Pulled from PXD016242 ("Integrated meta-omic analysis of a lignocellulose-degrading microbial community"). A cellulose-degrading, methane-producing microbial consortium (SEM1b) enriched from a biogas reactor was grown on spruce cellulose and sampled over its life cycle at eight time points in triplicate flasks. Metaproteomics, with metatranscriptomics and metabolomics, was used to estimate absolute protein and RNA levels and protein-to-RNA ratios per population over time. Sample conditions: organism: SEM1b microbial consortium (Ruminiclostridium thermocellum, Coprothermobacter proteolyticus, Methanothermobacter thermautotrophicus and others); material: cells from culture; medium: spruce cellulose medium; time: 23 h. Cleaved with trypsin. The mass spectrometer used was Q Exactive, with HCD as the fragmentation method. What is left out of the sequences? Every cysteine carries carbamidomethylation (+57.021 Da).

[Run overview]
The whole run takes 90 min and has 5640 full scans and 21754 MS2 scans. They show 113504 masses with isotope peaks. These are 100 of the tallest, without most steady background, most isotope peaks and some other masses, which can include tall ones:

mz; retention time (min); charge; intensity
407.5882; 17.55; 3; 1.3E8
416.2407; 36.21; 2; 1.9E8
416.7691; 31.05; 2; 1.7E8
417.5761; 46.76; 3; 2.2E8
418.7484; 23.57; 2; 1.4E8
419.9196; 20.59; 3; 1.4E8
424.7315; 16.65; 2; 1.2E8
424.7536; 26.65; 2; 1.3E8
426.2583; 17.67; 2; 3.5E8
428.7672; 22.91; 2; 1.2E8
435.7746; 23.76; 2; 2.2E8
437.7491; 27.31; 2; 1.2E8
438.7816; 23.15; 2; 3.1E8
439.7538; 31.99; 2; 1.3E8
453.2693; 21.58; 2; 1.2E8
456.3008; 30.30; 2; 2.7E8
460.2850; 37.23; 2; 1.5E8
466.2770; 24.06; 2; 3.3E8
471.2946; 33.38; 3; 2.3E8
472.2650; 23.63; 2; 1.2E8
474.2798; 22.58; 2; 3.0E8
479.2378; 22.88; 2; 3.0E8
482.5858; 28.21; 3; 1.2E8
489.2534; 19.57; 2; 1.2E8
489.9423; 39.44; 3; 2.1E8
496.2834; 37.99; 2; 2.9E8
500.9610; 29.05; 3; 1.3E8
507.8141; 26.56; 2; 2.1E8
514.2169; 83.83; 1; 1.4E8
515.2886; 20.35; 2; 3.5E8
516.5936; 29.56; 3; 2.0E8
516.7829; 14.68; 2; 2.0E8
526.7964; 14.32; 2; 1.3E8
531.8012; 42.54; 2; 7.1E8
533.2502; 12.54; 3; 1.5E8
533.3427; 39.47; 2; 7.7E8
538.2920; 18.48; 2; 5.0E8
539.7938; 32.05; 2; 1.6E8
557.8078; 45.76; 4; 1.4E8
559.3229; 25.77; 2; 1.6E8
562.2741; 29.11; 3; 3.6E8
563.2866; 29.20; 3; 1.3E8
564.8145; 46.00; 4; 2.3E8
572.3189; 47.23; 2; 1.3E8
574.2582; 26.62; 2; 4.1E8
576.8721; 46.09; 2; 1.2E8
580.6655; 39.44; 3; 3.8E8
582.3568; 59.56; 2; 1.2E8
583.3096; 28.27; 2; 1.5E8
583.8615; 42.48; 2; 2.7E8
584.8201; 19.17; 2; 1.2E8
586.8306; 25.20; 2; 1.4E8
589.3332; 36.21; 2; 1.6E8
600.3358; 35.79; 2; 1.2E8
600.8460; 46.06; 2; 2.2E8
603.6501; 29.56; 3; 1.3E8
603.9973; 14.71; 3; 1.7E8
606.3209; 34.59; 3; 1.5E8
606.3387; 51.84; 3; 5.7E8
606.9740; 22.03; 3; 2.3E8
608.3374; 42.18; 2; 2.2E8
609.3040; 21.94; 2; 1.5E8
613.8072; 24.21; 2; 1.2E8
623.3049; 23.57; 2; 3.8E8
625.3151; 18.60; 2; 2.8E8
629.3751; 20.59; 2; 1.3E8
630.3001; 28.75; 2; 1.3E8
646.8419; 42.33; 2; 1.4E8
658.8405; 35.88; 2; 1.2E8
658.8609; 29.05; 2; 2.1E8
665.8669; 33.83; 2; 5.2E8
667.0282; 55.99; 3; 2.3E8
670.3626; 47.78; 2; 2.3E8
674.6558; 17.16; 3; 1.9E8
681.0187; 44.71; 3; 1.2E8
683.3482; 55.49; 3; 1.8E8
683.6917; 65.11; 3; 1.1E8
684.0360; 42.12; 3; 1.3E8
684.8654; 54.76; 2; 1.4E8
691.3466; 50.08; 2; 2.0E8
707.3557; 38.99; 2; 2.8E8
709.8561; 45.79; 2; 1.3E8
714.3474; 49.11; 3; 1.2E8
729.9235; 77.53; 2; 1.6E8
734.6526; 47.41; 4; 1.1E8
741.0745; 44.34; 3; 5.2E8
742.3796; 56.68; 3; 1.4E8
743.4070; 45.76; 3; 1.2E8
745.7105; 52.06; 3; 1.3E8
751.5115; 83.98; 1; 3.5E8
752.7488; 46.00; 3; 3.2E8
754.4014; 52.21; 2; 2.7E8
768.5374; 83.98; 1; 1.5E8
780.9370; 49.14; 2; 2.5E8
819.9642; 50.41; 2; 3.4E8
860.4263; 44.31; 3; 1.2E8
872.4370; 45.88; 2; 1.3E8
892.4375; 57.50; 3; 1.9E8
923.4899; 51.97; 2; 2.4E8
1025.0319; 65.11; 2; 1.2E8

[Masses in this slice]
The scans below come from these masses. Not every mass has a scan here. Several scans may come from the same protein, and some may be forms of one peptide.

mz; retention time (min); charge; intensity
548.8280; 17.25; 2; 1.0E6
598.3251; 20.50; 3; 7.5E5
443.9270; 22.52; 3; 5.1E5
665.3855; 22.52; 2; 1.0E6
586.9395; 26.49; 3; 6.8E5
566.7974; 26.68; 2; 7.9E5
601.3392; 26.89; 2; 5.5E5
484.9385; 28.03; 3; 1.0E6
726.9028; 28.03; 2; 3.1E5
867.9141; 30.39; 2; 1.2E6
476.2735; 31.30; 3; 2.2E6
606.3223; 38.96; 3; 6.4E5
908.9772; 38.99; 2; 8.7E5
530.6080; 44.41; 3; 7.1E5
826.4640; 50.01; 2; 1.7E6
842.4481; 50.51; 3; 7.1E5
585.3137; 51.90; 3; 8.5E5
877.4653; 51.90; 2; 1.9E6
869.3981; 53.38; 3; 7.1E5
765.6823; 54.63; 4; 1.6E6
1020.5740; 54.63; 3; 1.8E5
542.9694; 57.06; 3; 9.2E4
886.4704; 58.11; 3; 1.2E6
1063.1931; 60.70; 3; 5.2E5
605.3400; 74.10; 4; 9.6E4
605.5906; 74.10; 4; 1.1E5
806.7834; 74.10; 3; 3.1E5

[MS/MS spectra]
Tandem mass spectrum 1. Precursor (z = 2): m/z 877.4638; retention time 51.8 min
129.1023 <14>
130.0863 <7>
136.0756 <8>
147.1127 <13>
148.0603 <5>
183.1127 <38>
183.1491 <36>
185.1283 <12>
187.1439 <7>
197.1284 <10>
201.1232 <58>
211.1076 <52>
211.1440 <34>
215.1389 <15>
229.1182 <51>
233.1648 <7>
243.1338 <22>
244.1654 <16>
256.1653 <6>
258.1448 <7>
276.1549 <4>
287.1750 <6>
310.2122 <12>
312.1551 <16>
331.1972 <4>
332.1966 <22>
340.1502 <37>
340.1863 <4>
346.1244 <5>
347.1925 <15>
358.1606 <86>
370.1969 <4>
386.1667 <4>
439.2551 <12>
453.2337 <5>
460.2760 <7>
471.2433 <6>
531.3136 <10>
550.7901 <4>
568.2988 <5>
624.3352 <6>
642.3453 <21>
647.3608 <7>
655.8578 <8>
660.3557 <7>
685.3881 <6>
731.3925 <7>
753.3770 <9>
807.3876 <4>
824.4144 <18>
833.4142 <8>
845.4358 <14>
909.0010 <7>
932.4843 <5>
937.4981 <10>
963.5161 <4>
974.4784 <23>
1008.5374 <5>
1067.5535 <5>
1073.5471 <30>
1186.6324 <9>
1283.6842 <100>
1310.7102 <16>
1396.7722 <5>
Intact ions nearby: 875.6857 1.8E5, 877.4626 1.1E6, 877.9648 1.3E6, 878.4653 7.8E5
Peak identities: 147.11 [y1+ +K] | 276.15 [y2+ +E] | 347.19 [y3+ +A] | 460.28 [y4+ +I] | 531.31 [y5+ +A] | 660.36 [y6+ +E] | 731.39 [y7+ +A] | 845.44 [y8+ +N] | 974.48 [y9+ +E] | 1073.55 [y10+ +V] | 1186.63 [y11+ +I] | 1283.68 [y12+ +P] | 642.35 [y12++] | 1396.77 [y13+ +L] | 229.12 [b2+ +EV] | 358.16 [b3+ +E] | 471.24 [b4+ +L] | 568.30 [b5+ +P] | 129.10 [y1-H2O+] | 130.09 [y1-NH3+] | 258.14 [y2-H2O+] | 211.11 [b2-H2O+] | 340.15 [b3-H2O+] | 453.23 [b4-H2O+] | 201.12 [a2+] | 183.15 [int LP-CO] | 185.13 [int AI] | 211.14 [int LP] | 215.14 [int EL-CO] | 243.13 [int EL] | 256.17 [int AIA] | 310.21 [int PIV] | 340.19 [int ELP] | 386.17 [int NAEA] | 439.26 [int VELP] | 624.34 [int PIVENA]
Proposed sequence: EVELPIVENAEAIAEK (high)
Protein: Methyl-coenzyme M reductase II subunit beta (mrtB, P21111, Methanothermobacter thermautotrophicus)

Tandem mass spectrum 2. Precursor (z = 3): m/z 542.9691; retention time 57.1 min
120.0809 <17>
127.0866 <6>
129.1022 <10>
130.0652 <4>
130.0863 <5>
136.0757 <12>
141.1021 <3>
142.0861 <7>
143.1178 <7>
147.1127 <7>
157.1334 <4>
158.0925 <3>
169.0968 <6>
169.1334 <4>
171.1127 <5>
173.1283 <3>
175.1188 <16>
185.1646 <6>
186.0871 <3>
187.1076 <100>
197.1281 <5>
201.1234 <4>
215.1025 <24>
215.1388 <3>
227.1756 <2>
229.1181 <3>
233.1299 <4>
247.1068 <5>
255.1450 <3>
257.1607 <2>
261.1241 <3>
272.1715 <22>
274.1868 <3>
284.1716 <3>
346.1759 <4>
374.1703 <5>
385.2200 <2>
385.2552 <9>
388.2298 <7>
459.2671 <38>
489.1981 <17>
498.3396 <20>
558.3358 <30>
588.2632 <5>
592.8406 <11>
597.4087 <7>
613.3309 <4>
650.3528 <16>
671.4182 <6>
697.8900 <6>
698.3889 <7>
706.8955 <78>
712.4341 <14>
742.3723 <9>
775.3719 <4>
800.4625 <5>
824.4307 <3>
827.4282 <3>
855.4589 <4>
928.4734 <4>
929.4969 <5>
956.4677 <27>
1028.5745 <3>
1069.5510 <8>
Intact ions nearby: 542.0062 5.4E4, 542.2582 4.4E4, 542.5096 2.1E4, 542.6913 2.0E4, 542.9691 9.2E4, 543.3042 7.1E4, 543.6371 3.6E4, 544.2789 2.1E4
Peak identities: 175.12 [y1+ +R] | 274.19 [y2+ +V] | 388.23 [y3+ +N] | 459.27 [y4+ +A] | 558.34 [y5+ +V] | 671.42 [y6+ +I] | 800.46 [y7+ +E] | 929.50 [y8+ +E] | 1028.57 [y9+ +V] | 592.84 [y10++ +R] | 650.35 [y11++ +D] | 706.90 [y12++ +L] | 215.10 [b2+ +DV] | 698.39 [b6+] | 827.43 [b7+ +E] | 956.47 [b8+ +E] | 1069.55 [b9+ +I] | 158.09 [y1-NH3+] | 257.16 [y2-NH3+] | 697.89 [y12-H2O++] | 187.11 [a2+] | 928.47 [a8+] | 143.12 [int VA-CO] | 171.11 [int VA] | 186.09 [int AN] | 201.12 [int LD-CO] | 229.12 [int LD] | 385.22 [int LDR]
Proposed sequence: DVLDRVEEIVANVR (high)
Protein: Histidinol dehydrogenase (hisD, A3DJF1, Acetivibrio thermocellus)

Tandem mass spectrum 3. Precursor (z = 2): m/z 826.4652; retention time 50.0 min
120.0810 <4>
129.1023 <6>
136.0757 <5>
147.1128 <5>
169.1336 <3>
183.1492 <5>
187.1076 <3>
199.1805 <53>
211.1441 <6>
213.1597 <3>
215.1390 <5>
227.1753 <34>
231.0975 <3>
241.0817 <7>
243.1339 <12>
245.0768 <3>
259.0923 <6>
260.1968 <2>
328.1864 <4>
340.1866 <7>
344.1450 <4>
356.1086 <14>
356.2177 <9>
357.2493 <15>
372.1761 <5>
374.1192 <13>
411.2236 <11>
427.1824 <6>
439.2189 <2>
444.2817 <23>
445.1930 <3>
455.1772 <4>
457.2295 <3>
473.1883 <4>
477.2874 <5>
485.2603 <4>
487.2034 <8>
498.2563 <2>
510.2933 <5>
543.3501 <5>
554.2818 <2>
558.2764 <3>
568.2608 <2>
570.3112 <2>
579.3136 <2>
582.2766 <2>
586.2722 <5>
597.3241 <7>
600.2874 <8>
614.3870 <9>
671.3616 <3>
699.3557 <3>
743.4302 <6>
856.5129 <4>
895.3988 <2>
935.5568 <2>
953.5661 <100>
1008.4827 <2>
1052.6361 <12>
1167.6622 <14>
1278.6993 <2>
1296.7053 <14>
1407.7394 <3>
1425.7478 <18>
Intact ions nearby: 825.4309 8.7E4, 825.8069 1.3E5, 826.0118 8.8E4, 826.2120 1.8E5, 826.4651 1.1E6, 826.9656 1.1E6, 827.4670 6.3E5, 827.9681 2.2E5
Peak identities: 147.11 [y1+ +K] | 260.20 [y2+ +L] | 357.25 [y3+ +P] | 444.28 [y4+ +S] | 543.35 [y5+ +V] | 614.39 [y6+ +A] | 743.43 [y7+ +E] | 856.51 [y8+ +L] | 953.57 [y9+ +P] | 477.29 [y9++] | 1052.64 [y10+ +V] | 1167.66 [y11+ +D] | 1296.71 [y12+ +E] | 1425.75 [y13+ +E] | 227.18 [b2+ +LL] | 356.22 [b3+ +E] | 485.26 [b4+ +E] | 600.29 [b5+ +D] | 699.36 [b6+ +V] | 129.10 [y1-H2O+] | 935.56 [y9-H2O+] | 1278.70 [y12-H2O+] | 1407.74 [y13-H2O+] | 582.28 [b5-H2O+] | 199.18 [a2+] | 671.36 [a6+] | 183.15 [int PL-CO] | 187.11 [int VS] | 211.14 [int PL] | 215.14 [int LE-CO] | 231.10 [int EE-CO] | 241.08 [int EE-H2O] | 243.13 [int LE] | 245.08 [int ED] | 259.09 [int EE] | 340.19 [int PLE] | 344.15 [int EDV] | 356.11 [int EED-H2O] | 372.18 [int LEE] | 374.12 [int EED] | 411.22 [int PLEA] | 473.19 [int EEDV] | 487.20 [int LEED] | 510.29 [int PLEAV] | 597.32 [int PLEAVS]
Proposed sequence: LLEEDVPLEAVSPLK (high)
Protein: Methyl-coenzyme M reductase II subunit beta (mrtB, P21111, Methanothermobacter thermautotrophicus)

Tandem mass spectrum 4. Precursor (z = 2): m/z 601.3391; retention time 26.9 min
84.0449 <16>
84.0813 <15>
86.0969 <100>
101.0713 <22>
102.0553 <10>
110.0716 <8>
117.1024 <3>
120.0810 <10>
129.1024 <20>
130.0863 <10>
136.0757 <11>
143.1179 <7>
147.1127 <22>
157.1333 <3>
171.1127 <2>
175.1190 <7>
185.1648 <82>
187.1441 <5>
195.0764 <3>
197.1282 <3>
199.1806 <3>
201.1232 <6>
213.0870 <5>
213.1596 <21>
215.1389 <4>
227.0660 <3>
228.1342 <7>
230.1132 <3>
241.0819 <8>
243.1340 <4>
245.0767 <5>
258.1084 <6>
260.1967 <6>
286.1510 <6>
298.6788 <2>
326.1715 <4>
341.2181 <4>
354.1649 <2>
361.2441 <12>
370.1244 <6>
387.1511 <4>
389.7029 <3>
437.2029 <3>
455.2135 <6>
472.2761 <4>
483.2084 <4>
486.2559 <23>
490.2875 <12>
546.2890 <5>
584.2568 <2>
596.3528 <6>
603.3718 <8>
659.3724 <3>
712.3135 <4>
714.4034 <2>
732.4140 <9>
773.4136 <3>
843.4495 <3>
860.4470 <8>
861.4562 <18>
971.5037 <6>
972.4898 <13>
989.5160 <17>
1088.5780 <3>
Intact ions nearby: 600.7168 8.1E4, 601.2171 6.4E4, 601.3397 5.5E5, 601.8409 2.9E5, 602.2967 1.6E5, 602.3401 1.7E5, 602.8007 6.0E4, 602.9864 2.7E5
Peak identities: 147.11 [y1+ +K] | 260.20 [y2+ +I] | 361.24 [y3+ +T] | 490.29 [y4+ +E] | 603.37 [y5+ +I] | 732.41 [y6+ +E] | 861.46 [y7+ +E] | 989.52 [y8+ +Q] | 1088.58 [y9+ +V] | 213.16 [b2+ +LV] | 341.22 [b3+ +Q] | 129.10 [y1-H2O+] | 130.09 [y1-NH3+] | 472.28 [y4-H2O+] | 714.40 [y6-H2O+] | 843.45 [y7-H2O+] | 971.50 [y8-H2O+] | 972.49 [y8-NH3+] | 486.26 [y8-H2O++] | 185.16 [a2+] | 187.14 [int TI-CO] | 197.13 [int TI-H2O] | 215.14 [int TI] | 228.13 [int VQ] | 230.11 [int QE-CO] | 243.13 [int EI] | 258.11 [int QE] | 387.15 [int QEE] | 84.04 [imm(E-H2O)] | 84.08 [imm(K-NH3)] | 86.10 [imm(L/I)] | 101.07 [imm(Q)] | 102.06 [imm(E)]
Proposed sequence: LVQEEIETIK (high)
Protein: Glutamate synthase (NADPH), homotetrameric (Cthe_0372, A3DCD1, Acetivibrio thermocellus)

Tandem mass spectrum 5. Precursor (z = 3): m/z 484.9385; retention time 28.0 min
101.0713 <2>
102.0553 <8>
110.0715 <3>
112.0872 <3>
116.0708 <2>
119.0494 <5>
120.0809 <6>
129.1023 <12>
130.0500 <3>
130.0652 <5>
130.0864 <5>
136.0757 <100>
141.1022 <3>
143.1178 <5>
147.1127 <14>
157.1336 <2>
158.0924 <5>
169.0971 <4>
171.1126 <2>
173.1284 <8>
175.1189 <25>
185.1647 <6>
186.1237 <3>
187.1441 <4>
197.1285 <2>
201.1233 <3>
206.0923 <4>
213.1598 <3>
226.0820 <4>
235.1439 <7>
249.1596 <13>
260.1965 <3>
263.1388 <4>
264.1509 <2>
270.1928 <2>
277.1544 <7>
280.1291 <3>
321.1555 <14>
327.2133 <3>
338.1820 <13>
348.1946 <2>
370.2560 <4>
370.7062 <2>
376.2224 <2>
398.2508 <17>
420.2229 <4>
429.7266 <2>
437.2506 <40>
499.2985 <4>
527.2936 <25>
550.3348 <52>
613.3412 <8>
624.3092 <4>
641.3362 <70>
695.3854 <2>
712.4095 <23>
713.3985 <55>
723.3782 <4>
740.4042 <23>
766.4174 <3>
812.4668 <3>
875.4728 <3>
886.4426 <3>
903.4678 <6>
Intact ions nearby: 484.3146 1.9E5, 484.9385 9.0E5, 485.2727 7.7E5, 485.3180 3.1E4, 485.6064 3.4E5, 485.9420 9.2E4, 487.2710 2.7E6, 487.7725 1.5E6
Peak identities: 175.12 [y1+ +R] | 338.18 [y2+ +Y] | 437.25 [y3+ +V] | 550.33 [y4+ +I] | 713.40 [y5+ +Y] | 812.47 [y6+ +V] | 270.19 [b2+ +RL] | 327.21 [b3+ +G] | 398.25 [b4+ +A] | 527.29 [b5+ +E] | 264.15 [b5++] | 641.34 [b6+ +N] | 740.40 [b7+ +V] | 370.71 [b7++] | 903.47 [b8+ +Y] | 158.09 [y1-NH3+] | 321.16 [y2-NH3+] | 420.22 [y3-NH3+] | 624.31 [b6-NH3+] | 723.38 [b7-NH3+] | 886.44 [b8-NH3+] | 370.26 [a4+] | 499.30 [a5+] | 613.34 [a6+] | 712.41 [a7+] | 875.47 [a8+] | 143.12 [int LG-CO] | 171.11 [int LG] | 185.16 [int IV-CO] | 213.16 [int IV] | 235.14 [int VY-CO] | 249.16 [int YI-CO] | 263.14 [int VY] | 277.15 [int YI] | 376.22 [int VYI] | 102.06 [imm(E)] | 112.09 [imm(R-NH3)] | 136.08 [imm(Y)]
Proposed sequence: RLGAENVYIVYR (high)
Protein: Glutamate synthase (NADPH), homotetrameric (Cthe_0372, A3DCD1, Acetivibrio thermocellus)

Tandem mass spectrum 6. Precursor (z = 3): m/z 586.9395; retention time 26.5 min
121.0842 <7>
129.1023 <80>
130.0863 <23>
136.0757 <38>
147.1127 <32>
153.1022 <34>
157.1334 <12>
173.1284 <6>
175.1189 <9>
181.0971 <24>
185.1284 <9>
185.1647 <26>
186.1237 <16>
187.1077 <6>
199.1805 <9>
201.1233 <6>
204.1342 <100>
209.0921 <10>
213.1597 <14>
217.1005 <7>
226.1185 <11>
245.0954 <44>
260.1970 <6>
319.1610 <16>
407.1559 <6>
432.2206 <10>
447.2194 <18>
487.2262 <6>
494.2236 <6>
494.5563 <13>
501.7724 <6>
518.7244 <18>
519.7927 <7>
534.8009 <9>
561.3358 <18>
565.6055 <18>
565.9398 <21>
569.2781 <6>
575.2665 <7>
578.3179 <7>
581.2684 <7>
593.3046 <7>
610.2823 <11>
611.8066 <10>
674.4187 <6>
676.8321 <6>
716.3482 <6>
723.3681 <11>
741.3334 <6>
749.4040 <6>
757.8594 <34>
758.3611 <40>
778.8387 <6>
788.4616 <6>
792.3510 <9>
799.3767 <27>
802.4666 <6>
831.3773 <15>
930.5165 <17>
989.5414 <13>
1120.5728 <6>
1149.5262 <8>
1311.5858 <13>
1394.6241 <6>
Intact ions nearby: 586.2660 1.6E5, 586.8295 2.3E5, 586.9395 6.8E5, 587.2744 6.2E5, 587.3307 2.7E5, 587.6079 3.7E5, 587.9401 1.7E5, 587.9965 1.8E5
Peak identities: 147.11 [y1+ +K] | 204.13 [y2+ +G] | 319.16 [y3+ +D] | 447.22 [y5+ +GA] | 610.28 [y6+ +Y] | 723.37 [y7+ +L] | 611.81 [y11++] | 757.86 [y13++ +YE] | 831.38 [y14++ +M[Oxidation]] | 245.10 [b2+ +PM[Oxidation]] | 518.72 [b8++] | 1149.53 [b9+ +L] | 575.27 [b9++] | 129.10 [y1-H2O+] | 130.09 [y1-NH3+] | 186.12 [y2-H2O+] | 187.11 [y2-NH3+] | 799.38 [y14-CH4SO++] | 181.10 [b2-CH4SO+] | 217.10 [a2+] | 565.61 [precursor-CH4SO+++] | 581.27 [precursor-NH3+++] | 407.16 [int YGAD] | 136.08 [imm(Y)] | 565.94 [precursor-CH4SO+++ iso1] | 758.36 [y13++ iso1]
Proposed sequence: PM[Oxidation]YEDRIDLYGADGK (high)
Protein: Methyl-coenzyme M reductase II subunit beta (mrtB, P21111, Methanothermobacter thermautotrophicus)

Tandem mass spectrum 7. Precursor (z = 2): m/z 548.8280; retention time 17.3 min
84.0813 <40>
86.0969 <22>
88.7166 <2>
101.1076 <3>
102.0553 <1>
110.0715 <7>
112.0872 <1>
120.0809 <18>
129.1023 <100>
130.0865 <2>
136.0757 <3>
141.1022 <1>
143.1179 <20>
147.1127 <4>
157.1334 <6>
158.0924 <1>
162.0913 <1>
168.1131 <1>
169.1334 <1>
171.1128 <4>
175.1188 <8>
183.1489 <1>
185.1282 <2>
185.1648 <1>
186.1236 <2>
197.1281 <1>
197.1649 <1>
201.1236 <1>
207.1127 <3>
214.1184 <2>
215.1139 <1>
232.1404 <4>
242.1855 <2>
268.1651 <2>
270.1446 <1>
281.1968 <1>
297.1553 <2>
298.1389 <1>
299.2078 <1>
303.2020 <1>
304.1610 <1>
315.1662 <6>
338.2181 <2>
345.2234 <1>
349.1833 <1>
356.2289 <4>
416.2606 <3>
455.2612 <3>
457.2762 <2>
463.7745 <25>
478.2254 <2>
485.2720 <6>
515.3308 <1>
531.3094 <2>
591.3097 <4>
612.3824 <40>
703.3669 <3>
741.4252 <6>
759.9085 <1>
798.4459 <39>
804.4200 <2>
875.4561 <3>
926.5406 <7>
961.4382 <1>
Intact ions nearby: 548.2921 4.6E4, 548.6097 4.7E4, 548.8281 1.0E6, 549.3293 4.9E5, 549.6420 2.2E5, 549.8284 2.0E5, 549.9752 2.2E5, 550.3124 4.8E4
Peak identities: 175.12 [y1+ +R] | 232.14 [y2+ +G] | 345.22 [y3+ +I] | 416.26 [y4+ +A] | 515.33 [y5+ +V] | 612.38 [y6+ +P] | 741.43 [y7+ +E] | 798.45 [y8+ +G] | 926.54 [y9+ +K] | 463.77 [y9++] | 171.11 [b2+ +GI] | 299.21 [b3+ +K] | 356.23 [b4+ +G] | 485.27 [b5+ +E] | 158.09 [y1-NH3+] | 215.11 [y2-NH3+] | 455.26 [y9-NH3++] | 281.20 [b3-H2O+] | 338.22 [b4-H2O+] | 143.12 [a2+] | 457.28 [a5+] | 157.13 [int AI-CO] | 169.13 [int PV-CO] | 185.13 [int AI] | 186.12 [int KG] | 197.13 [int PV] | 242.19 [int IK] | 268.17 [int PVA] | 297.16 [int KGE-H2O] | 315.17 [int KGE] | 84.08 [imm(K-NH3)] | 86.10 [imm(L/I)] | 101.11 [imm(K)] | 102.06 [imm(E)] | 112.09 [imm(R-NH3)]
Proposed sequence: GIKGEPVAIGR (high)
Protein: Glutamate synthase (NADPH), homotetrameric (Cthe_0372, A3DCD1, Acetivibrio thermocellus)

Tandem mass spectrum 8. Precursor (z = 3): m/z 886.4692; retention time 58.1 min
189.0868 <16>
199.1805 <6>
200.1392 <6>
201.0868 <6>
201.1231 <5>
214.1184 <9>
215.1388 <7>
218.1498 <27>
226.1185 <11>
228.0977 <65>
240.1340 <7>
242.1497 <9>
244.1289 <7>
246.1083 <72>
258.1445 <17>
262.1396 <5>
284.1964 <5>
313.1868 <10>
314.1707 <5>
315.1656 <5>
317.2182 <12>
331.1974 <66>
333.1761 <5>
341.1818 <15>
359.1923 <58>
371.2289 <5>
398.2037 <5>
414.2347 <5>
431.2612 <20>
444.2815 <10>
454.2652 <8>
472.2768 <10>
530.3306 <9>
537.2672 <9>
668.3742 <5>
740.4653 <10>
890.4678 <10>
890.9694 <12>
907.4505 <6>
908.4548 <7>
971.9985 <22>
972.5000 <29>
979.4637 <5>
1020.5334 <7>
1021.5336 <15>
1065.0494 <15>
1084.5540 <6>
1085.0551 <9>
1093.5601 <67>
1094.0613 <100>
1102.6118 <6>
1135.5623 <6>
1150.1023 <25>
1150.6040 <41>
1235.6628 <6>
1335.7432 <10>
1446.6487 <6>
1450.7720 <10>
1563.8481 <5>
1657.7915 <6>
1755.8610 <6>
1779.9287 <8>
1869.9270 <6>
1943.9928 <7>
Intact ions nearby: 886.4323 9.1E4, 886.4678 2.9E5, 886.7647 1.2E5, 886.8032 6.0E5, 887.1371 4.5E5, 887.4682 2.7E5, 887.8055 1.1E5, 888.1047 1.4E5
Peak identities: 218.15 [y2+ +AK] | 317.22 [y3+ +V] | 431.26 [y4+ +N] | 530.33 [y5+ +V] | 740.47 [y7+ +PI] | 1335.74 [y11+] | 668.37 [y11++] | 1450.77 [y12+ +D] | 1563.85 [y13+ +I] | 1779.93 [y15+ +SE] | 890.47 [y15++] | 972.00 [y16++ +Y] | 1021.53 [y17++ +V] | 1065.05 [y18++ +S] | 1093.56 [y19++ +G] | 1150.10 [y20++ +I] | 189.09 [b2+ +TS] | 246.11 [b3+ +G] | 359.19 [b4+ +L] | 472.28 [b5+ +I] | 200.14 [y2-H2O+] | 201.12 [y2-NH3+] | 414.23 [y4-NH3+] | 1084.55 [y19-H2O++] | 1085.06 [y19-NH3++] | 228.10 [b3-H2O+] | 341.18 [b4-H2O+] | 454.27 [b5-H2O+] | 331.20 [a4+] | 444.28 [a5+] | 214.12 [int VN] | 226.12 [int GSV-H2O] | 240.13 [int SGL-H2O] | 244.13 [int GSV] | 258.14 [int SGL] | 284.20 [int GLI] | 313.19 [int VNV] | 371.23 [int SGLI] | 890.97 [y15++ iso1] | 972.50 [y16++ iso1] | 1094.06 [y19++ iso1] | 1150.60 [y20++ iso1]
Proposed sequence: TSGLIGSVYSEIDYFREPIVNVAK (high)
Protein: Methyl-coenzyme M reductase II subunit beta (mrtB, P21111, Methanothermobacter thermautotrophicus)

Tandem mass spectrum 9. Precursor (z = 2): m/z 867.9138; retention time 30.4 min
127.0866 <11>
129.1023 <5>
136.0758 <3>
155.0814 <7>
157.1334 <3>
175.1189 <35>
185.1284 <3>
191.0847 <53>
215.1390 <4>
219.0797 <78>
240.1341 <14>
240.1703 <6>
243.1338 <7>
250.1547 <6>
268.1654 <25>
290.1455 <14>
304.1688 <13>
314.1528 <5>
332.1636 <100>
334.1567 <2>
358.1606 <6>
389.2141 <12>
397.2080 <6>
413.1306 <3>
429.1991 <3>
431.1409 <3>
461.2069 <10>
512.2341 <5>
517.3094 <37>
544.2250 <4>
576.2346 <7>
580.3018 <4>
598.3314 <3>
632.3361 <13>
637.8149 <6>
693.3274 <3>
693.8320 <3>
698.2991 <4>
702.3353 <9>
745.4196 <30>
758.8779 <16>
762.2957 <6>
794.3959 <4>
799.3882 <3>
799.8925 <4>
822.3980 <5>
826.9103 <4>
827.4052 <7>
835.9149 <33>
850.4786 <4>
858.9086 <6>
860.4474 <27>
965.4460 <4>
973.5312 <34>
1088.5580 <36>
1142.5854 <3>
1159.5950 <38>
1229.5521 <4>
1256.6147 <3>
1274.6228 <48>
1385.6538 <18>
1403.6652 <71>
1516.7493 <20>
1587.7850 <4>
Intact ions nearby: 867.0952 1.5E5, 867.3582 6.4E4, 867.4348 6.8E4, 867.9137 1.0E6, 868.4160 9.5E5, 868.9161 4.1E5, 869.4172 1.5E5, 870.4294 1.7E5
Peak identities: -
Proposed sequence: no reliable match

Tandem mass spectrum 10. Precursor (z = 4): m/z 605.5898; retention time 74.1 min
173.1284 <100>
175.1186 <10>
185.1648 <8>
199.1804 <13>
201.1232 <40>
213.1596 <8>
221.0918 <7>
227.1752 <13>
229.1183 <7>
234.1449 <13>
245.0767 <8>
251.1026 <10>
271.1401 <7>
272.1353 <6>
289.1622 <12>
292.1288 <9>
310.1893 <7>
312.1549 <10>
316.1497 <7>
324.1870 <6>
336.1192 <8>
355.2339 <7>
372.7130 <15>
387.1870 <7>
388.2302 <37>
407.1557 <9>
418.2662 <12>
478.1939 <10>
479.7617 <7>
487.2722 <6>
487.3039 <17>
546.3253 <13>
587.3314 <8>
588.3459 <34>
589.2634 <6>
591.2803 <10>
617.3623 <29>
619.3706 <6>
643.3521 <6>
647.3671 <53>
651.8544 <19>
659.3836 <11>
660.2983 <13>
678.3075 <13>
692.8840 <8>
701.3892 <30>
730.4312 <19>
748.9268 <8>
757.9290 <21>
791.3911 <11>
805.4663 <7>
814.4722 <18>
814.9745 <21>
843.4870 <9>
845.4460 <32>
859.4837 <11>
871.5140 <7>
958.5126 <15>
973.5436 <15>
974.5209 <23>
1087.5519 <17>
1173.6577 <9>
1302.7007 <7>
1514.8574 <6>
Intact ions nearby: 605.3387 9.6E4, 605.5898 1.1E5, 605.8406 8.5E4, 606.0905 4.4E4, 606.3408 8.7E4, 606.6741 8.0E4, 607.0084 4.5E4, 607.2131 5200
Peak identities: 175.12 [y1+ +R] | 289.16 [y2+ +N] | 388.23 [y3+ +V] | 487.30 [y4+ +V] | 588.35 [y5+ +T] | 659.38 [y6+ +A] | 845.45 [y8+ +DA] | 973.54 [y9+ +K] | 487.27 [y9++] | 1173.66 [y11+ +SL] | 587.33 [y11++] | 1302.70 [y12+ +E] | 651.85 [y12++] | 701.39 [y13++ +V] | 1514.86 [y14+ +I] | 757.93 [y14++] | 814.47 [y15++ +I] | 201.12 [b2+ +SI] | 387.19 [b4+ +AD] | 678.31 [b7+ +YGA] | 791.39 [b8+ +I] | 272.14 [y2-NH3+] | 748.93 [y14-H2O++] | 805.47 [y15-H2O++] | 589.26 [b6-H2O+] | 660.30 [b7-H2O+] | 173.13 [a2+] | 185.16 [int IV-CO] | 199.18 [int II-CO] | 213.16 [int IV] | 221.09 [int YG] | 227.18 [int II] | 229.12 [int VE] | 292.13 [int YGA] | 316.15 [int VES] | 336.12 [int DYG] | 355.23 [int GAII] | 407.16 [int ADYG] | 814.97 [y15++ iso1]
Proposed sequence: SIADYGAIIIVESLKDAATVVNR selected as M+1 (high)
Protein: Histidinol dehydrogenase (hisD, A3DJF1, Acetivibrio thermocellus)

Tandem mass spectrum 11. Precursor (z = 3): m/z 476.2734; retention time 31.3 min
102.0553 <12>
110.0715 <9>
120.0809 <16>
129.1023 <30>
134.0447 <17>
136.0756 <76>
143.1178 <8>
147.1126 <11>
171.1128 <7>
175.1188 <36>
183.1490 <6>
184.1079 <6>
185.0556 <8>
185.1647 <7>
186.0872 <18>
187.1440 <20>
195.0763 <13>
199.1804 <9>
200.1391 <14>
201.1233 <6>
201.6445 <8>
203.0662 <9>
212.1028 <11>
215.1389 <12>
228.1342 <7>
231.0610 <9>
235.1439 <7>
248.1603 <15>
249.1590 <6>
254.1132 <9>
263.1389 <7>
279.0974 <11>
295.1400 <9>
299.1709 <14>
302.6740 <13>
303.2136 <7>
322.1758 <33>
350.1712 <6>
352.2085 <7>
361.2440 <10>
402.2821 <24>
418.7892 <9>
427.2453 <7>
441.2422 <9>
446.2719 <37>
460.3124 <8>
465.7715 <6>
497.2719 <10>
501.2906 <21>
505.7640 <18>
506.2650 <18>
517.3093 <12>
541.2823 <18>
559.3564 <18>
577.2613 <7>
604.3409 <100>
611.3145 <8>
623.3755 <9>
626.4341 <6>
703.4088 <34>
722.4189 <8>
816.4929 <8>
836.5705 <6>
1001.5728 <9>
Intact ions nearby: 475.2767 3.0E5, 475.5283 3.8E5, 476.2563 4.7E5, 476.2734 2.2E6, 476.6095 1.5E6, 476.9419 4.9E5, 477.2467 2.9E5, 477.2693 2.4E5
Peak identities: 175.12 [y1+ +R] | 303.21 [y2+ +K] | 402.28 [y3+ +V] | 201.64 [y3++] | 517.31 [y4+ +D] | 604.34 [y5+ +S] | 302.67 [y5++] | 703.41 [y6+ +V] | 352.21 [y6++] | 816.49 [y7+ +L] | 465.77 [y8++ +N] | 1001.57 [y9+ +A] | 501.29 [y9++] | 212.10 [b2+ +NP] | 497.27 [b5+ +TIA] | 611.31 [b6+ +N] | 195.08 [b2-NH3+] | 295.14 [b3-H2O+] | 184.11 [a2+] | 299.17 [int IAN]
Proposed sequence: NPTIANLVSDVKR (high)
Protein: Methyl-coenzyme M reductase II subunit beta (mrtB, P21111, Methanothermobacter thermautotrophicus)

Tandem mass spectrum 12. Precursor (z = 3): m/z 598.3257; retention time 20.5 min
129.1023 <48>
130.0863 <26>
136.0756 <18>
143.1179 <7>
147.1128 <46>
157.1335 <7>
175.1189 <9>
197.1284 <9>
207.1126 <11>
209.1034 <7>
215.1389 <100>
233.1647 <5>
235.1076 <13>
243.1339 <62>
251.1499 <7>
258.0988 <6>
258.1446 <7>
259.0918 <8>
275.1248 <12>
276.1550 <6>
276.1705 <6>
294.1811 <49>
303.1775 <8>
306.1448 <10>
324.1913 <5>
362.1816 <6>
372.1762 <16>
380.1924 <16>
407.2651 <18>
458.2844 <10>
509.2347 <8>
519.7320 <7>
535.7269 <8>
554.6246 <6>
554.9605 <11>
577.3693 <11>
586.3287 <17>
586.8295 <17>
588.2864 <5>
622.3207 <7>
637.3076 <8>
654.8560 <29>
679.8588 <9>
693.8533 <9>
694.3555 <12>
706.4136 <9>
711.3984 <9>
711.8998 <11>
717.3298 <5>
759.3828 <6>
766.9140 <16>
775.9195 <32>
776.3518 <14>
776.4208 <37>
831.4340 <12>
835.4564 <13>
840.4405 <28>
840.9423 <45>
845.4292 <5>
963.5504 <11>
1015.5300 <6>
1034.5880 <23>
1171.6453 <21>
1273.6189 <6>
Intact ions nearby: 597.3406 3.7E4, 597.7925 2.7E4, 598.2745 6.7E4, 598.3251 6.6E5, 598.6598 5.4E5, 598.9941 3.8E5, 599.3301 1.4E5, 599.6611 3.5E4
Peak identities: 147.11 [y1+ +K] | 294.18 [y2+ +F] | 407.27 [y3+ +L] | 577.37 [y5+ +GI] | 706.41 [y6+ +E] | 835.46 [y7+ +E] | 963.55 [y8+ +K] | 1034.59 [y9+ +A] | 1171.65 [y10+ +H] | 586.33 [y10++] | 654.86 [y11++ +H] | 711.40 [y12++ +I] | 775.92 [y13++ +E] | 840.44 [y14++ +E] | 243.13 [b2+ +LE] | 372.18 [b3+ +E] | 622.32 [b5+ +IH] | 759.38 [b6+ +H] | 380.19 [b6++] | 1273.62 [b11+] | 637.31 [b11++] | 693.85 [b12++ +I] | 129.10 [y1-H2O+] | 130.09 [y1-NH3+] | 276.17 [y2-H2O+] | 766.91 [y13-H2O++] | 831.43 [y14-H2O++] | 215.14 [a2+] | 209.10 [int HA] | 251.15 [int IH] | 258.14 [int KE] | 259.09 [int EE] | 275.12 [int HH] | 509.23 [int EEIH] | 586.83 [y10++ iso1] | 694.36 [b12++ iso1] | 711.90 [y12++ iso1] | 776.42 [y13++ iso1] | 840.94 [y14++ iso1]
Proposed sequence: LEEIHHAKEEGILFK (high)
Protein: Glutamate synthase (NADPH), homotetrameric (Cthe_0372, A3DCD1, Acetivibrio thermocellus)

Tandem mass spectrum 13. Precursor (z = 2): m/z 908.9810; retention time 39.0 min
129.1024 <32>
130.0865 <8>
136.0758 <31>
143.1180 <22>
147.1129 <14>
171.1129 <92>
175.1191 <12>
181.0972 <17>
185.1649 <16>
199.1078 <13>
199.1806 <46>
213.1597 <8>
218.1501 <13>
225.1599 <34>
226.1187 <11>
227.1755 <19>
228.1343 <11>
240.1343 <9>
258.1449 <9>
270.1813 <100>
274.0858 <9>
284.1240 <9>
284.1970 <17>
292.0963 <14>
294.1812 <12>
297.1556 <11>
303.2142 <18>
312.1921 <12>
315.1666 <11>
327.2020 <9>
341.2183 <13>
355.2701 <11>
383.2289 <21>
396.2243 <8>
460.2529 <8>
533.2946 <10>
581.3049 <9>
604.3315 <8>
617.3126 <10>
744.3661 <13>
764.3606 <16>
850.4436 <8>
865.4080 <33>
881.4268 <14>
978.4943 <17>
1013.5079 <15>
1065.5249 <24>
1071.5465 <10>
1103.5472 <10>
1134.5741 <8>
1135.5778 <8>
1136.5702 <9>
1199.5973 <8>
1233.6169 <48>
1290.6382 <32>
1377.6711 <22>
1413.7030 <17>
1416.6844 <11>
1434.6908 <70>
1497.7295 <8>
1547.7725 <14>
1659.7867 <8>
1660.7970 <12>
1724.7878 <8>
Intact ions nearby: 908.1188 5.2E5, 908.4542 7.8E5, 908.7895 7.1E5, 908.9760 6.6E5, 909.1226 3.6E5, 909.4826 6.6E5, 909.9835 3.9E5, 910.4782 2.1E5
Peak identities: 147.11 [y1+ +K] | 218.15 [y2+ +A] | 533.29 [y5+ +SDL] | 604.33 [y6+ +A] | 764.36 [y7+ +C] | 865.41 [y8+ +T] | 978.49 [y9+ +L] | 1065.52 [y10+ +S] | 1136.57 [y11+ +A] | 1233.62 [y12+ +P] | 617.31 [y12++] | 1290.64 [y13+ +G] | 1377.67 [y14+ +S] | 1434.69 [y15+ +G] | 1547.77 [y16+ +I] | 171.11 [b2+ +VA] | 270.18 [b3+ +V] | 129.10 [y1-H2O+] | 130.09 [y1-NH3+] | 1416.68 [y15-H2O+] | 850.44 [y18-H2O++] | 143.12 [a2+] | 185.16 [int VI-CO] | 213.16 [int VI] | 226.12 [int GPA] | 240.13 [int IGS-H2O] | 258.14 [int IGS] | 284.20 [int AVI] | 315.17 [int IGSG] | 341.22 [int AVIG]
Proposed sequence: VAVIGSGPASLTCASDLAK (high)
Protein: Glutamate synthase (NADPH), homotetrameric (Cthe_0372, A3DCD1, Acetivibrio thermocellus)

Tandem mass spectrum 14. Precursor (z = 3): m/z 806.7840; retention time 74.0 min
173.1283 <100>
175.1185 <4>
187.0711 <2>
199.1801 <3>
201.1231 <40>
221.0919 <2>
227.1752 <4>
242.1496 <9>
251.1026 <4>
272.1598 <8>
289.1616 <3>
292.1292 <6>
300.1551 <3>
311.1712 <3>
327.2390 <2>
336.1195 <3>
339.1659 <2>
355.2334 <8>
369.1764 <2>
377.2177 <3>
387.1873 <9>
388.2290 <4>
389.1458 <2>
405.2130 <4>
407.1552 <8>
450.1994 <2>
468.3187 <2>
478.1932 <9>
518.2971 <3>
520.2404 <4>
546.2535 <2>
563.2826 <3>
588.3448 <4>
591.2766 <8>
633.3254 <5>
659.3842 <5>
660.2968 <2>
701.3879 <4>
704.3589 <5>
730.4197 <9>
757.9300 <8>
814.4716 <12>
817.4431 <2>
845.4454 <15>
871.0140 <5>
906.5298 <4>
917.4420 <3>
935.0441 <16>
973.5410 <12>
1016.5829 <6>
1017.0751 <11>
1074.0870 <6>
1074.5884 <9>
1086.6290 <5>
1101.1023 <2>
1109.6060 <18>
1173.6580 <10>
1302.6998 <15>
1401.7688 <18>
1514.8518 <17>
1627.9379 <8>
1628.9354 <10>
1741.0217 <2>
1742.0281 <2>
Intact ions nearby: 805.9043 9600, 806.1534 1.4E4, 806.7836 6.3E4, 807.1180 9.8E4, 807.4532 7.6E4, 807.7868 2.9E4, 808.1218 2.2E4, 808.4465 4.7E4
Peak identities: 175.12 [y1+ +R] | 289.16 [y2+ +N] | 388.23 [y3+ +V] | 588.34 [y5+ +TV] | 659.38 [y6+ +A] | 730.42 [y7+ +A] | 845.45 [y8+ +D] | 973.54 [y9+ +K] | 1086.63 [y10+ +L] | 1173.66 [y11+ +S] | 1302.70 [y12+ +E] | 1401.77 [y13+ +V] | 701.39 [y13++] | 1514.85 [y14+ +I] | 757.93 [y14++] | 1627.94 [y15+ +I] | 814.47 [y15++] | 1741.02 [y16+ +I] | 871.01 [y16++] | 906.53 [y17++ +A] | 935.04 [y18++ +G] | 1016.58 [y19++ +Y] | 1074.09 [y20++ +D] | 1109.61 [y21++ +A] | 201.12 [b2+ +SI] | 272.16 [b3+ +A] | 387.19 [b4+ +D] | 1101.10 [y21-NH3++] | 369.18 [b4-H2O+] | 660.30 [b7-H2O+] | 173.13 [a2+] | 187.07 [int AD] | 199.18 [int II-CO] | 221.09 [int YG] | 227.18 [int II] | 242.15 [int GAI] | 292.13 [int YGA] | 300.16 [int IAD] | 336.12 [int DYG] | 355.23 [int GAII] | 405.21 [int YGAI] | 407.16 [int ADYG] | 1074.59 [y20++ iso1] | 1628.94 [y15+ iso1] | 1742.03 [y16+ iso1]
Proposed sequence: SIADYGAIIIVESLKDAATVVNR (high)
Protein: Histidinol dehydrogenase (hisD, A3DJF1, Acetivibrio thermocellus)

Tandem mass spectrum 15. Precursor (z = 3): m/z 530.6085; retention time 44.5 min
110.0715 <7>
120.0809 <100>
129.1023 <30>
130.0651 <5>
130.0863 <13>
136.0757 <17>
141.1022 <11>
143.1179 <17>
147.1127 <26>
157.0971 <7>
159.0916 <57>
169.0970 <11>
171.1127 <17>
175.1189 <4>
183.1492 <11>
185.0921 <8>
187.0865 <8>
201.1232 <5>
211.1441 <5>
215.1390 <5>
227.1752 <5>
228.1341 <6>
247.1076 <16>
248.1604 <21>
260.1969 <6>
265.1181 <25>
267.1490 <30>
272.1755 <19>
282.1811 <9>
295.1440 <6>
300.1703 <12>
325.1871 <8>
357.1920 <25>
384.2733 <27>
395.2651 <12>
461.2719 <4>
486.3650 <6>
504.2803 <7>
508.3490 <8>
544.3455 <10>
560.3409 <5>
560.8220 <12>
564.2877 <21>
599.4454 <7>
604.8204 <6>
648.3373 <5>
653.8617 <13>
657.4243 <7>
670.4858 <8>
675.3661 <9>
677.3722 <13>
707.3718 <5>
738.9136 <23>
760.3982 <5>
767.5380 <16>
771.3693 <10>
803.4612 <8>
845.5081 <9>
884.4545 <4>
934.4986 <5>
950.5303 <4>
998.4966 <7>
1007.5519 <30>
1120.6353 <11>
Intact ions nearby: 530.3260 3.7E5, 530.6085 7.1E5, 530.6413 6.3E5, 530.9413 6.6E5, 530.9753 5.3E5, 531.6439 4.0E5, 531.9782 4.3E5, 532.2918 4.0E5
Peak identities: 147.11 [y1+ +K] | 771.37 [y6+] | 884.45 [y7+ +L] | 998.50 [y8+ +N] | 604.82 [y10++ +PL] | 648.34 [y11++ +S] | 295.14 [b2+ +FF] | 129.10 [y1-H2O+] | 130.09 [y1-NH3+] | 707.37 [y6-CH4SO+] | 934.50 [y8-CH4SO+] | 267.15 [a2+] | 325.19 [int PLN] | 120.08 [imm(F)]
Proposed sequence: FFSPLNLSDFM[Oxidation]KK (high)
Protein: Histidinol dehydrogenase (hisD, A3DJF1, Acetivibrio thermocellus)

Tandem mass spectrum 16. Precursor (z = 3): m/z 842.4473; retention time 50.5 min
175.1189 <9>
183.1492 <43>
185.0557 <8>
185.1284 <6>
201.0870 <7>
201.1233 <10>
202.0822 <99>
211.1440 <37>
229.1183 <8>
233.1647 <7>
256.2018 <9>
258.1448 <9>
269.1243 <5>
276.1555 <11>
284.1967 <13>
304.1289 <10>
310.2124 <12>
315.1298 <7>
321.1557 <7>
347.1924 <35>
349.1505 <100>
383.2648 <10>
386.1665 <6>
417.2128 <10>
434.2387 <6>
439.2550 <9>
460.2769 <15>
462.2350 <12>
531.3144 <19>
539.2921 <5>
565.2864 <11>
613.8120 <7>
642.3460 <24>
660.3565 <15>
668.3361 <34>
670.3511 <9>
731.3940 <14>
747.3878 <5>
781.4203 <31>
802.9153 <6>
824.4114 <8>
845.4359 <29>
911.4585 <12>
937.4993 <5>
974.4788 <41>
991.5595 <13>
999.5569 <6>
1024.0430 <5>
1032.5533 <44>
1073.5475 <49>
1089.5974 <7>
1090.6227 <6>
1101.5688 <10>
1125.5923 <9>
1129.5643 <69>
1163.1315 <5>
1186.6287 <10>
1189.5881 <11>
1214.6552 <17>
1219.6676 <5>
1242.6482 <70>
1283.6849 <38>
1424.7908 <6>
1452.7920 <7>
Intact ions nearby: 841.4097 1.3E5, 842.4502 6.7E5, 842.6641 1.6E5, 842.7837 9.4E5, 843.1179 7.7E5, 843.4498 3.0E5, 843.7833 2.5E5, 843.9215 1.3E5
Compared with scan 1, the neutral mass is about 771.41 Da heavier. Shared peaks include that scan's y6+, y7+, y8+, y9+, y10+, y11+, y12+ and y12++. Moved by the same mass: that scan's b3+ to 1129.56 (b10+ here), b4+ to 1242.65 (b11+ here).
Peak identities: 276.16 [y2+ +EK] | 347.19 [y3+ +A] | 460.28 [y4+ +I] | 531.31 [y5+ +A] | 660.36 [y6+ +E] | 731.39 [y7+ +A] | 845.44 [y8+ +N] | 974.48 [y9+ +E] | 1073.55 [y10+ +V] | 1186.63 [y11+ +I] | 1283.68 [y12+ +P] | 642.35 [y12++] | 1032.55 [y19++] | 202.08 [b2+ +SN] | 349.15 [b3+ +F] | 462.24 [b4+ +I] | 1129.56 [b10+] | 565.29 [b10++] | 1242.65 [b11+ +L] | 670.35 [b12++ +P] | 1452.79 [b13+ +I] | 1125.59 [b21++] | 258.14 [y2-H2O+] | 1024.04 [y19-NH3++] | 185.06 [b2-NH3+] | 321.16 [a3+] | 434.24 [a4+] | 1101.57 [a10+] | 1214.66 [a11+] | 1424.79 [a13+] | 183.15 [int IP-CO] | 185.13 [int AI] | 201.09 [int AE] | 201.12 [int EV-CO] | 211.14 [int IP] | 229.12 [int EV] | 310.21 [int PIV] | 315.13 [int ENA] | 386.17 [int NAEA] | 439.26 [int VELP] | 539.29 [int PGREV] | 668.34 [int PGREVE]
Proposed sequence: SNFIPGREVELPIVENAEAIAEK (high)
Protein: Methyl-coenzyme M reductase II subunit beta (mrtB, P21111, Methanothermobacter thermautotrophicus)

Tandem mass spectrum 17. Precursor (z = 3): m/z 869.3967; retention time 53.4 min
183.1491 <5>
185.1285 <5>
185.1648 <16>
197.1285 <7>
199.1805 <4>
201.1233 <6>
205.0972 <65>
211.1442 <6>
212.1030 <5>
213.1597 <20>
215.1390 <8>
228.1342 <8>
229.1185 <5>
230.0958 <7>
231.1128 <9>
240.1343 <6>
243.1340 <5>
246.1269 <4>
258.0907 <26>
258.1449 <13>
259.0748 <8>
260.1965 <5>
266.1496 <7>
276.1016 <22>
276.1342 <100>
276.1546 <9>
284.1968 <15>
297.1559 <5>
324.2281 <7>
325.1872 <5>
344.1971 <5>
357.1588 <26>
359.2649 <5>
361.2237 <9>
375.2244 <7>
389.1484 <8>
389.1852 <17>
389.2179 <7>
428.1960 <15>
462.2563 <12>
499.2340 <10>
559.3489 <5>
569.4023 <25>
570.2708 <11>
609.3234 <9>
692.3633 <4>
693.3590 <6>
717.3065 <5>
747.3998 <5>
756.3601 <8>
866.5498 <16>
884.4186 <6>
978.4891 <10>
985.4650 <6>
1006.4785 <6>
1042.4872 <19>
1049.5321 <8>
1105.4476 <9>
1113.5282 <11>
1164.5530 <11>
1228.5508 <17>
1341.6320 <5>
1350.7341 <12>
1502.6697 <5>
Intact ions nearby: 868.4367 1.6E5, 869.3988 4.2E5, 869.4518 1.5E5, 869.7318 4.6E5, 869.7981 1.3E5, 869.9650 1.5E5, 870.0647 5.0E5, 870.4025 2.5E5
Peak identities: 276.15 [y2+ +EK] | 375.22 [y3+ +V] | 462.26 [y4+ +S] | 609.32 [y5+ +F] | 756.36 [y6+ +M[Oxidation]] | 884.42 [y7+ +Q] | 985.47 [y8+ +T] | 1042.49 [y9+ +G] | 1113.53 [y10+ +A] | 1228.55 [y11+ +D] | 1341.63 [y12+ +L] | 205.10 [b2+ +GF] | 276.13 [b3+ +A] | 389.22 [b4+ +L] | 258.14 [y2-H2O+] | 692.36 [y6-CH4SO+] | 978.49 [y9-CH4SO+] | 1049.53 [y10-CH4SO+] | 1164.55 [y11-CH4SO+] | 361.22 [a4+] | 357.16 [int PCV] | 389.15 [int CLD] | 428.20 [int PCVA] | 499.23 [int PCVAA] | 570.27 [int PCVAAA]
Proposed sequence: GFALPCVAAAM[Oxidation]CLDAGTQM[Oxidation]FSVEK (high)
Protein: Methyl-coenzyme M reductase II subunit beta (mrtB, P21111, Methanothermobacter thermautotrophicus)

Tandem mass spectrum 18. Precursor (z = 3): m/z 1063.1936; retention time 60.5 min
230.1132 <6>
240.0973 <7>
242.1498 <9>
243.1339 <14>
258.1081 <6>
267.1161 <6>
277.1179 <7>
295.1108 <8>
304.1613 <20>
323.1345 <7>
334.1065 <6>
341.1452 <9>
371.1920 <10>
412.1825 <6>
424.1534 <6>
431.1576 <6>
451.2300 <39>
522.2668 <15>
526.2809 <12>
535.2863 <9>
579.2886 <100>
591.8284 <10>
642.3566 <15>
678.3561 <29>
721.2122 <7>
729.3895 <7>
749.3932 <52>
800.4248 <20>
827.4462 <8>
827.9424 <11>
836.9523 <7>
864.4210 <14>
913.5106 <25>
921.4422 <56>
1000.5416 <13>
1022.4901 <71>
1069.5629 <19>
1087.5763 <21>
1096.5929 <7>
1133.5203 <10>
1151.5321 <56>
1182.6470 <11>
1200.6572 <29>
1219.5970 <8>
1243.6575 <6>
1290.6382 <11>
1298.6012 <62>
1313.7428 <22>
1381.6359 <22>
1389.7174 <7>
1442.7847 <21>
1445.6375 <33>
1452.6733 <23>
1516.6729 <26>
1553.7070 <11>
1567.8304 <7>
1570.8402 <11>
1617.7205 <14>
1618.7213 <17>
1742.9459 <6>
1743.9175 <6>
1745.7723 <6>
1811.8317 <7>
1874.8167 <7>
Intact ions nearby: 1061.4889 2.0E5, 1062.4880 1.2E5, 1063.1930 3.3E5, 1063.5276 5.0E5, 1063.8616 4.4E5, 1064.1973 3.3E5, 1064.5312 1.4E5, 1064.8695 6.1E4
Peak identities: 304.16 [y2+ +ER] | 451.23 [y3+ +F] | 522.27 [y4+ +A] | 579.29 [y5+ +G] | 678.36 [y6+ +V] | 749.39 [y7+ +A] | 864.42 [y8+ +D] | 921.44 [y9+ +G] | 1022.49 [y10+ +T] | 1151.53 [y11+ +E] | 1298.60 [y12+ +F] | 1445.64 [y13+ +M[Oxidation]] | 1516.67 [y14+ +A] | 1617.72 [y15+ +T] | 1745.77 [y16+ +Q] | 1874.82 [y17+ +E] | 642.36 [b6+] | 729.39 [b7+ +S] | 800.42 [b8+ +A] | 913.51 [b9+ +L] | 1000.54 [b10+ +S] | 1087.58 [b11+ +S] | 1200.66 [b12+ +I] | 1313.74 [b13+ +L] | 1442.78 [b14+ +E] | 1570.84 [b15+ +Q] | 1133.52 [y11-H2O+] | 1381.64 [y13-CH4SO+] | 1452.67 [y14-CH4SO+] | 1069.56 [b11-H2O+] | 535.29 [b11-H2O++] | 1182.65 [b12-H2O+] | 591.83 [b12-H2O++] | 827.45 [b16-H2O++] | 827.94 [b16-NH3++] | 230.11 [int QT] | 240.10 [int EQ-H2O] | 243.13 [int LE] | 258.11 [int EQ] | 267.12 [int M[Oxidation]F-CO] | 277.12 [int FE] | 295.11 [int M[Oxidation]F] | 371.19 [int LEQ] | 424.15 [int M[Oxidation]FE] | 1618.72 [y15+ iso1]
Proposed sequence: KNTLNASALSSILEQTAM[Oxidation]FETGDAVGAFER (high)
Protein: Methyl-coenzyme M reductase II subunit beta (mrtB, P21111, Methanothermobacter thermautotrophicus)

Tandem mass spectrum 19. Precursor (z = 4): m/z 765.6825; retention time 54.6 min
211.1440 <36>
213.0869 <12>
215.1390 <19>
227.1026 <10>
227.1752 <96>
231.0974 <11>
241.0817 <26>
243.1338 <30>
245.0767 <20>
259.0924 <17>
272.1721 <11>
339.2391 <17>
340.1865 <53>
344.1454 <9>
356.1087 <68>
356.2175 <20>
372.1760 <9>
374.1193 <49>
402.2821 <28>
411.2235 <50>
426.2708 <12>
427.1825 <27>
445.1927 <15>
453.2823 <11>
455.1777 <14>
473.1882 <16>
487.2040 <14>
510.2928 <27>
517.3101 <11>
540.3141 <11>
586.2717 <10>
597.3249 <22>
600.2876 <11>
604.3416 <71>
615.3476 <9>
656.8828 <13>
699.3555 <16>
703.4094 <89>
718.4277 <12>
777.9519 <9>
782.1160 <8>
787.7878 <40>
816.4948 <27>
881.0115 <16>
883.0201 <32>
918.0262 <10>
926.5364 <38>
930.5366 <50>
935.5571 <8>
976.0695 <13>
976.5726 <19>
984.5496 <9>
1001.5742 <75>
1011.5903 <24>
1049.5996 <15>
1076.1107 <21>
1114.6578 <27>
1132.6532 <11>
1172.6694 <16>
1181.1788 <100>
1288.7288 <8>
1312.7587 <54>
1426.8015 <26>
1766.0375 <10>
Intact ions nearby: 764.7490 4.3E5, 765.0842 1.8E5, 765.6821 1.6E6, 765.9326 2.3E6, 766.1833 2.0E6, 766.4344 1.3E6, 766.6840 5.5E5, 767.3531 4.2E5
Relative to scan 3, this peptide measures about 1407.79 Da heavier. Recurring here: that scan's b2+, b3+, b5+ and b6+. Moved by the same mass, divided by the ion's charge: scan 3's y9++ to 1181.18 (y22++ here).
Peak identities: 402.28 [y3+ +VKR] | 517.31 [y4+ +D] | 604.34 [y5+ +S] | 703.41 [y6+ +V] | 816.49 [y7+ +L] | 930.54 [y8+ +N] | 1001.57 [y9+ +A] | 1114.66 [y10+ +I] | 1312.76 [y12+ +PT] | 656.88 [y12++] | 1426.80 [y13+ +N] | 777.95 [y14++ +K] | 883.02 [y16++ +PL] | 926.54 [y17++ +S] | 976.07 [y18++ +V] | 1011.59 [y19++ +A] | 1076.11 [y20++ +E] | 1132.65 [y21++ +L] | 1181.18 [y22++ +P] | 787.79 [y22+++] | 227.18 [b2+ +LL] | 356.22 [b3+ +E] | 600.29 [b5+ +ED] | 699.36 [b6+ +V] | 984.55 [y9-NH3+] | 918.03 [y17-NH3++] | 1172.67 [y22-NH3++] | 211.14 [int PL] | 215.14 [int TI] | 231.10 [int EE-CO] | 241.08 [int EE-H2O] | 243.13 [int LE] | 245.08 [int ED] | 259.09 [int EE] | 339.24 [int PLK] | 340.19 [int PLE] | 344.15 [int EDV] | 356.11 [int EED-H2O] | 372.18 [int LEE] | 374.12 [int EED] | 411.22 [int PLEA] | 426.27 [int SPLK] | 453.28 [int PLKN] | 473.19 [int EEDV] | 487.20 [int LEED] | 510.29 [int PLEAV] | 597.32 [int PLEAVS] | 976.57 [y18++ iso1]
Proposed sequence: LLEEDVPLEAVSPLKNPTIANLVSDVKR (high)
Protein: Methyl-coenzyme M reductase II subunit beta (mrtB, P21111, Methanothermobacter thermautotrophicus)

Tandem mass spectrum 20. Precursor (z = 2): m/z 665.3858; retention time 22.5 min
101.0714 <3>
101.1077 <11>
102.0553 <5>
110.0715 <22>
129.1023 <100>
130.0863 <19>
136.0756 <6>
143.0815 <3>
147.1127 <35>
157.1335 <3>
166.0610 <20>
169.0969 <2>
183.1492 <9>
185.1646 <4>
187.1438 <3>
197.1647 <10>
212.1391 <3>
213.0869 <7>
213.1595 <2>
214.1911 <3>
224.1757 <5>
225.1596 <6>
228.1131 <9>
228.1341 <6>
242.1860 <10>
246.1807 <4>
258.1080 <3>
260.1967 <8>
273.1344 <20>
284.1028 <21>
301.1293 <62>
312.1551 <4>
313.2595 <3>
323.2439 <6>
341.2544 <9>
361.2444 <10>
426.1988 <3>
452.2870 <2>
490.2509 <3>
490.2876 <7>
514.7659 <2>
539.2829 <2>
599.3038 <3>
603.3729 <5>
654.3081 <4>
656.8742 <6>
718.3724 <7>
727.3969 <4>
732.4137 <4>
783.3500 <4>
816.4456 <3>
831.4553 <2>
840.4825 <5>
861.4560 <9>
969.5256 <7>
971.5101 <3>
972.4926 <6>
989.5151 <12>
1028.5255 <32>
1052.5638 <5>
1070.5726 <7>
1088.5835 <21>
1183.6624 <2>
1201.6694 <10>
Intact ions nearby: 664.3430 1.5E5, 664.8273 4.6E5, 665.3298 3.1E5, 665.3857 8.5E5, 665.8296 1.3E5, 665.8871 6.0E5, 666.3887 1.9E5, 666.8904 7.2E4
Compared with scan 4, the neutral mass is about 128.09 Da heavier. The peaks in common include that scan's y2+, y3+, y4+, y5+, y6+, y7+, y8+ and y9+. Moved by the same mass: that scan's b2+ to 341.25 (b3+ here).
Peak identities: 147.11 [y1+ +K] | 260.20 [y2+ +I] | 361.24 [y3+ +T] | 490.29 [y4+ +E] | 603.37 [y5+ +I] | 732.41 [y6+ +E] | 861.46 [y7+ +E] | 989.52 [y8+ +Q] | 1088.58 [y9+ +V] | 1201.67 [y10+ +L] | 242.19 [b2+ +KL] | 341.25 [b3+ +V] | 727.40 [b6+ +QEE] | 840.48 [b7+ +I] | 969.53 [b8+ +E] | 1070.57 [b9+ +T] | 1183.66 [b10+ +I] | 129.10 [y1-H2O+] | 130.09 [y1-NH3+] | 971.51 [y8-H2O+] | 972.49 [y8-NH3+] | 224.18 [b2-H2O+] | 225.16 [b2-NH3+] | 323.24 [b3-H2O+] | 452.29 [b4-NH3+] | 1052.56 [b9-H2O+] | 101.11 [a1+] | 214.19 [a2+] | 313.26 [a3+] | 656.87 [precursor-NH3++] | 101.07 [imm(Q)] | 102.06 [imm(E)]
Proposed sequence: KLVQEEIETIK (high)
Protein: Glutamate synthase (NADPH), homotetrameric (Cthe_0372, A3DCD1, Acetivibrio thermocellus)

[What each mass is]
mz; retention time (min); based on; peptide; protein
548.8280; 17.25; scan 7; GIKGEPVAIGR; Glutamate synthase (NADPH), homotetrameric (A3DCD1)
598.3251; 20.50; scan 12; LEEIHHAKEEGILFK; Glutamate synthase (NADPH), homotetrameric (A3DCD1)
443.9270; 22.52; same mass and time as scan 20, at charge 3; KLVQEEIETIK; Glutamate synthase (NADPH), homotetrameric (A3DCD1)
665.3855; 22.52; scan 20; KLVQEEIETIK; Glutamate synthase (NADPH), homotetrameric (A3DCD1)
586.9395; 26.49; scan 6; PM[Oxidation]YEDRIDLYGADGK; mrtB
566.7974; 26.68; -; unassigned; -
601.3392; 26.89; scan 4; LVQEEIETIK; Glutamate synthase (NADPH), homotetrameric (A3DCD1)
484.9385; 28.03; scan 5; RLGAENVYIVYR; Glutamate synthase (NADPH), homotetrameric (A3DCD1)
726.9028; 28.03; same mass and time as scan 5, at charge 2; RLGAENVYIVYR; Glutamate synthase (NADPH), homotetrameric (A3DCD1)
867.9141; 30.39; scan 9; unassigned; -
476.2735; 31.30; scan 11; NPTIANLVSDVKR; mrtB
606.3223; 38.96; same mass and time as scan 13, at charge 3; VAVIGSGPASLTCASDLAK; Glutamate synthase (NADPH), homotetrameric (A3DCD1)
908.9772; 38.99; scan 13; VAVIGSGPASLTCASDLAK; Glutamate synthase (NADPH), homotetrameric (A3DCD1)
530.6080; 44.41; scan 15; FFSPLNLSDFM[Oxidation]KK; hisD
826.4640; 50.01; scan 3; LLEEDVPLEAVSPLK; mrtB
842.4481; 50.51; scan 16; SNFIPGREVELPIVENAEAIAEK; mrtB
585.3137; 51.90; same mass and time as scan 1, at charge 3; EVELPIVENAEAIAEK; mrtB
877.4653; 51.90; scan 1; EVELPIVENAEAIAEK; mrtB
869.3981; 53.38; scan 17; GFALPCVAAAM[Oxidation]CLDAGTQM[Oxidation]FSVEK; mrtB
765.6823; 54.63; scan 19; LLEEDVPLEAVSPLKNPTIANLVSDVKR; mrtB
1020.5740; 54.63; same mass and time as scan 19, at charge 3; LLEEDVPLEAVSPLKNPTIANLVSDVKR; mrtB
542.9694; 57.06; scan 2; DVLDRVEEIVANVR; hisD
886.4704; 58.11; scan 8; TSGLIGSVYSEIDYFREPIVNVAK; mrtB
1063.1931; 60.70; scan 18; KNTLNASALSSILEQTAM[Oxidation]FETGDAVGAFER; mrtB
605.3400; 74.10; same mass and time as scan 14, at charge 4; SIADYGAIIIVESLKDAATVVNR; hisD
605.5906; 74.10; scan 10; SIADYGAIIIVESLKDAATVVNR selected as M+1; hisD
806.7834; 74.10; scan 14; SIADYGAIIIVESLKDAATVVNR; hisD

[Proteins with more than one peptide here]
- Scans 1, 3, 6, 8, 11, 16, 17, 18 and 19: 9 peptides of Methyl-coenzyme M reductase II subunit beta (mrtB, P21111, Methanothermobacter thermautotrophicus). These scans cover residues 2-44, 66-88, 206-235 and 387-434 of its 443 residues.
- Scans 2, 10, 14 and 15: 3 peptides of Histidinol dehydrogenase (hisD, A3DJF1, Acetivibrio thermocellus). These scans cover residues 29-42, 302-324 and 379-391 of its 435 residues.
- Scans 4, 5, 7, 12, 13 and 20: 6 peptides of Glutamate synthase (NADPH), homotetrameric (Cthe_0372, A3DCD1, Acetivibrio thermocellus). These scans cover residues 106-116, 143-161, 191-201, 301-312 and 322-336 of its 464 residues.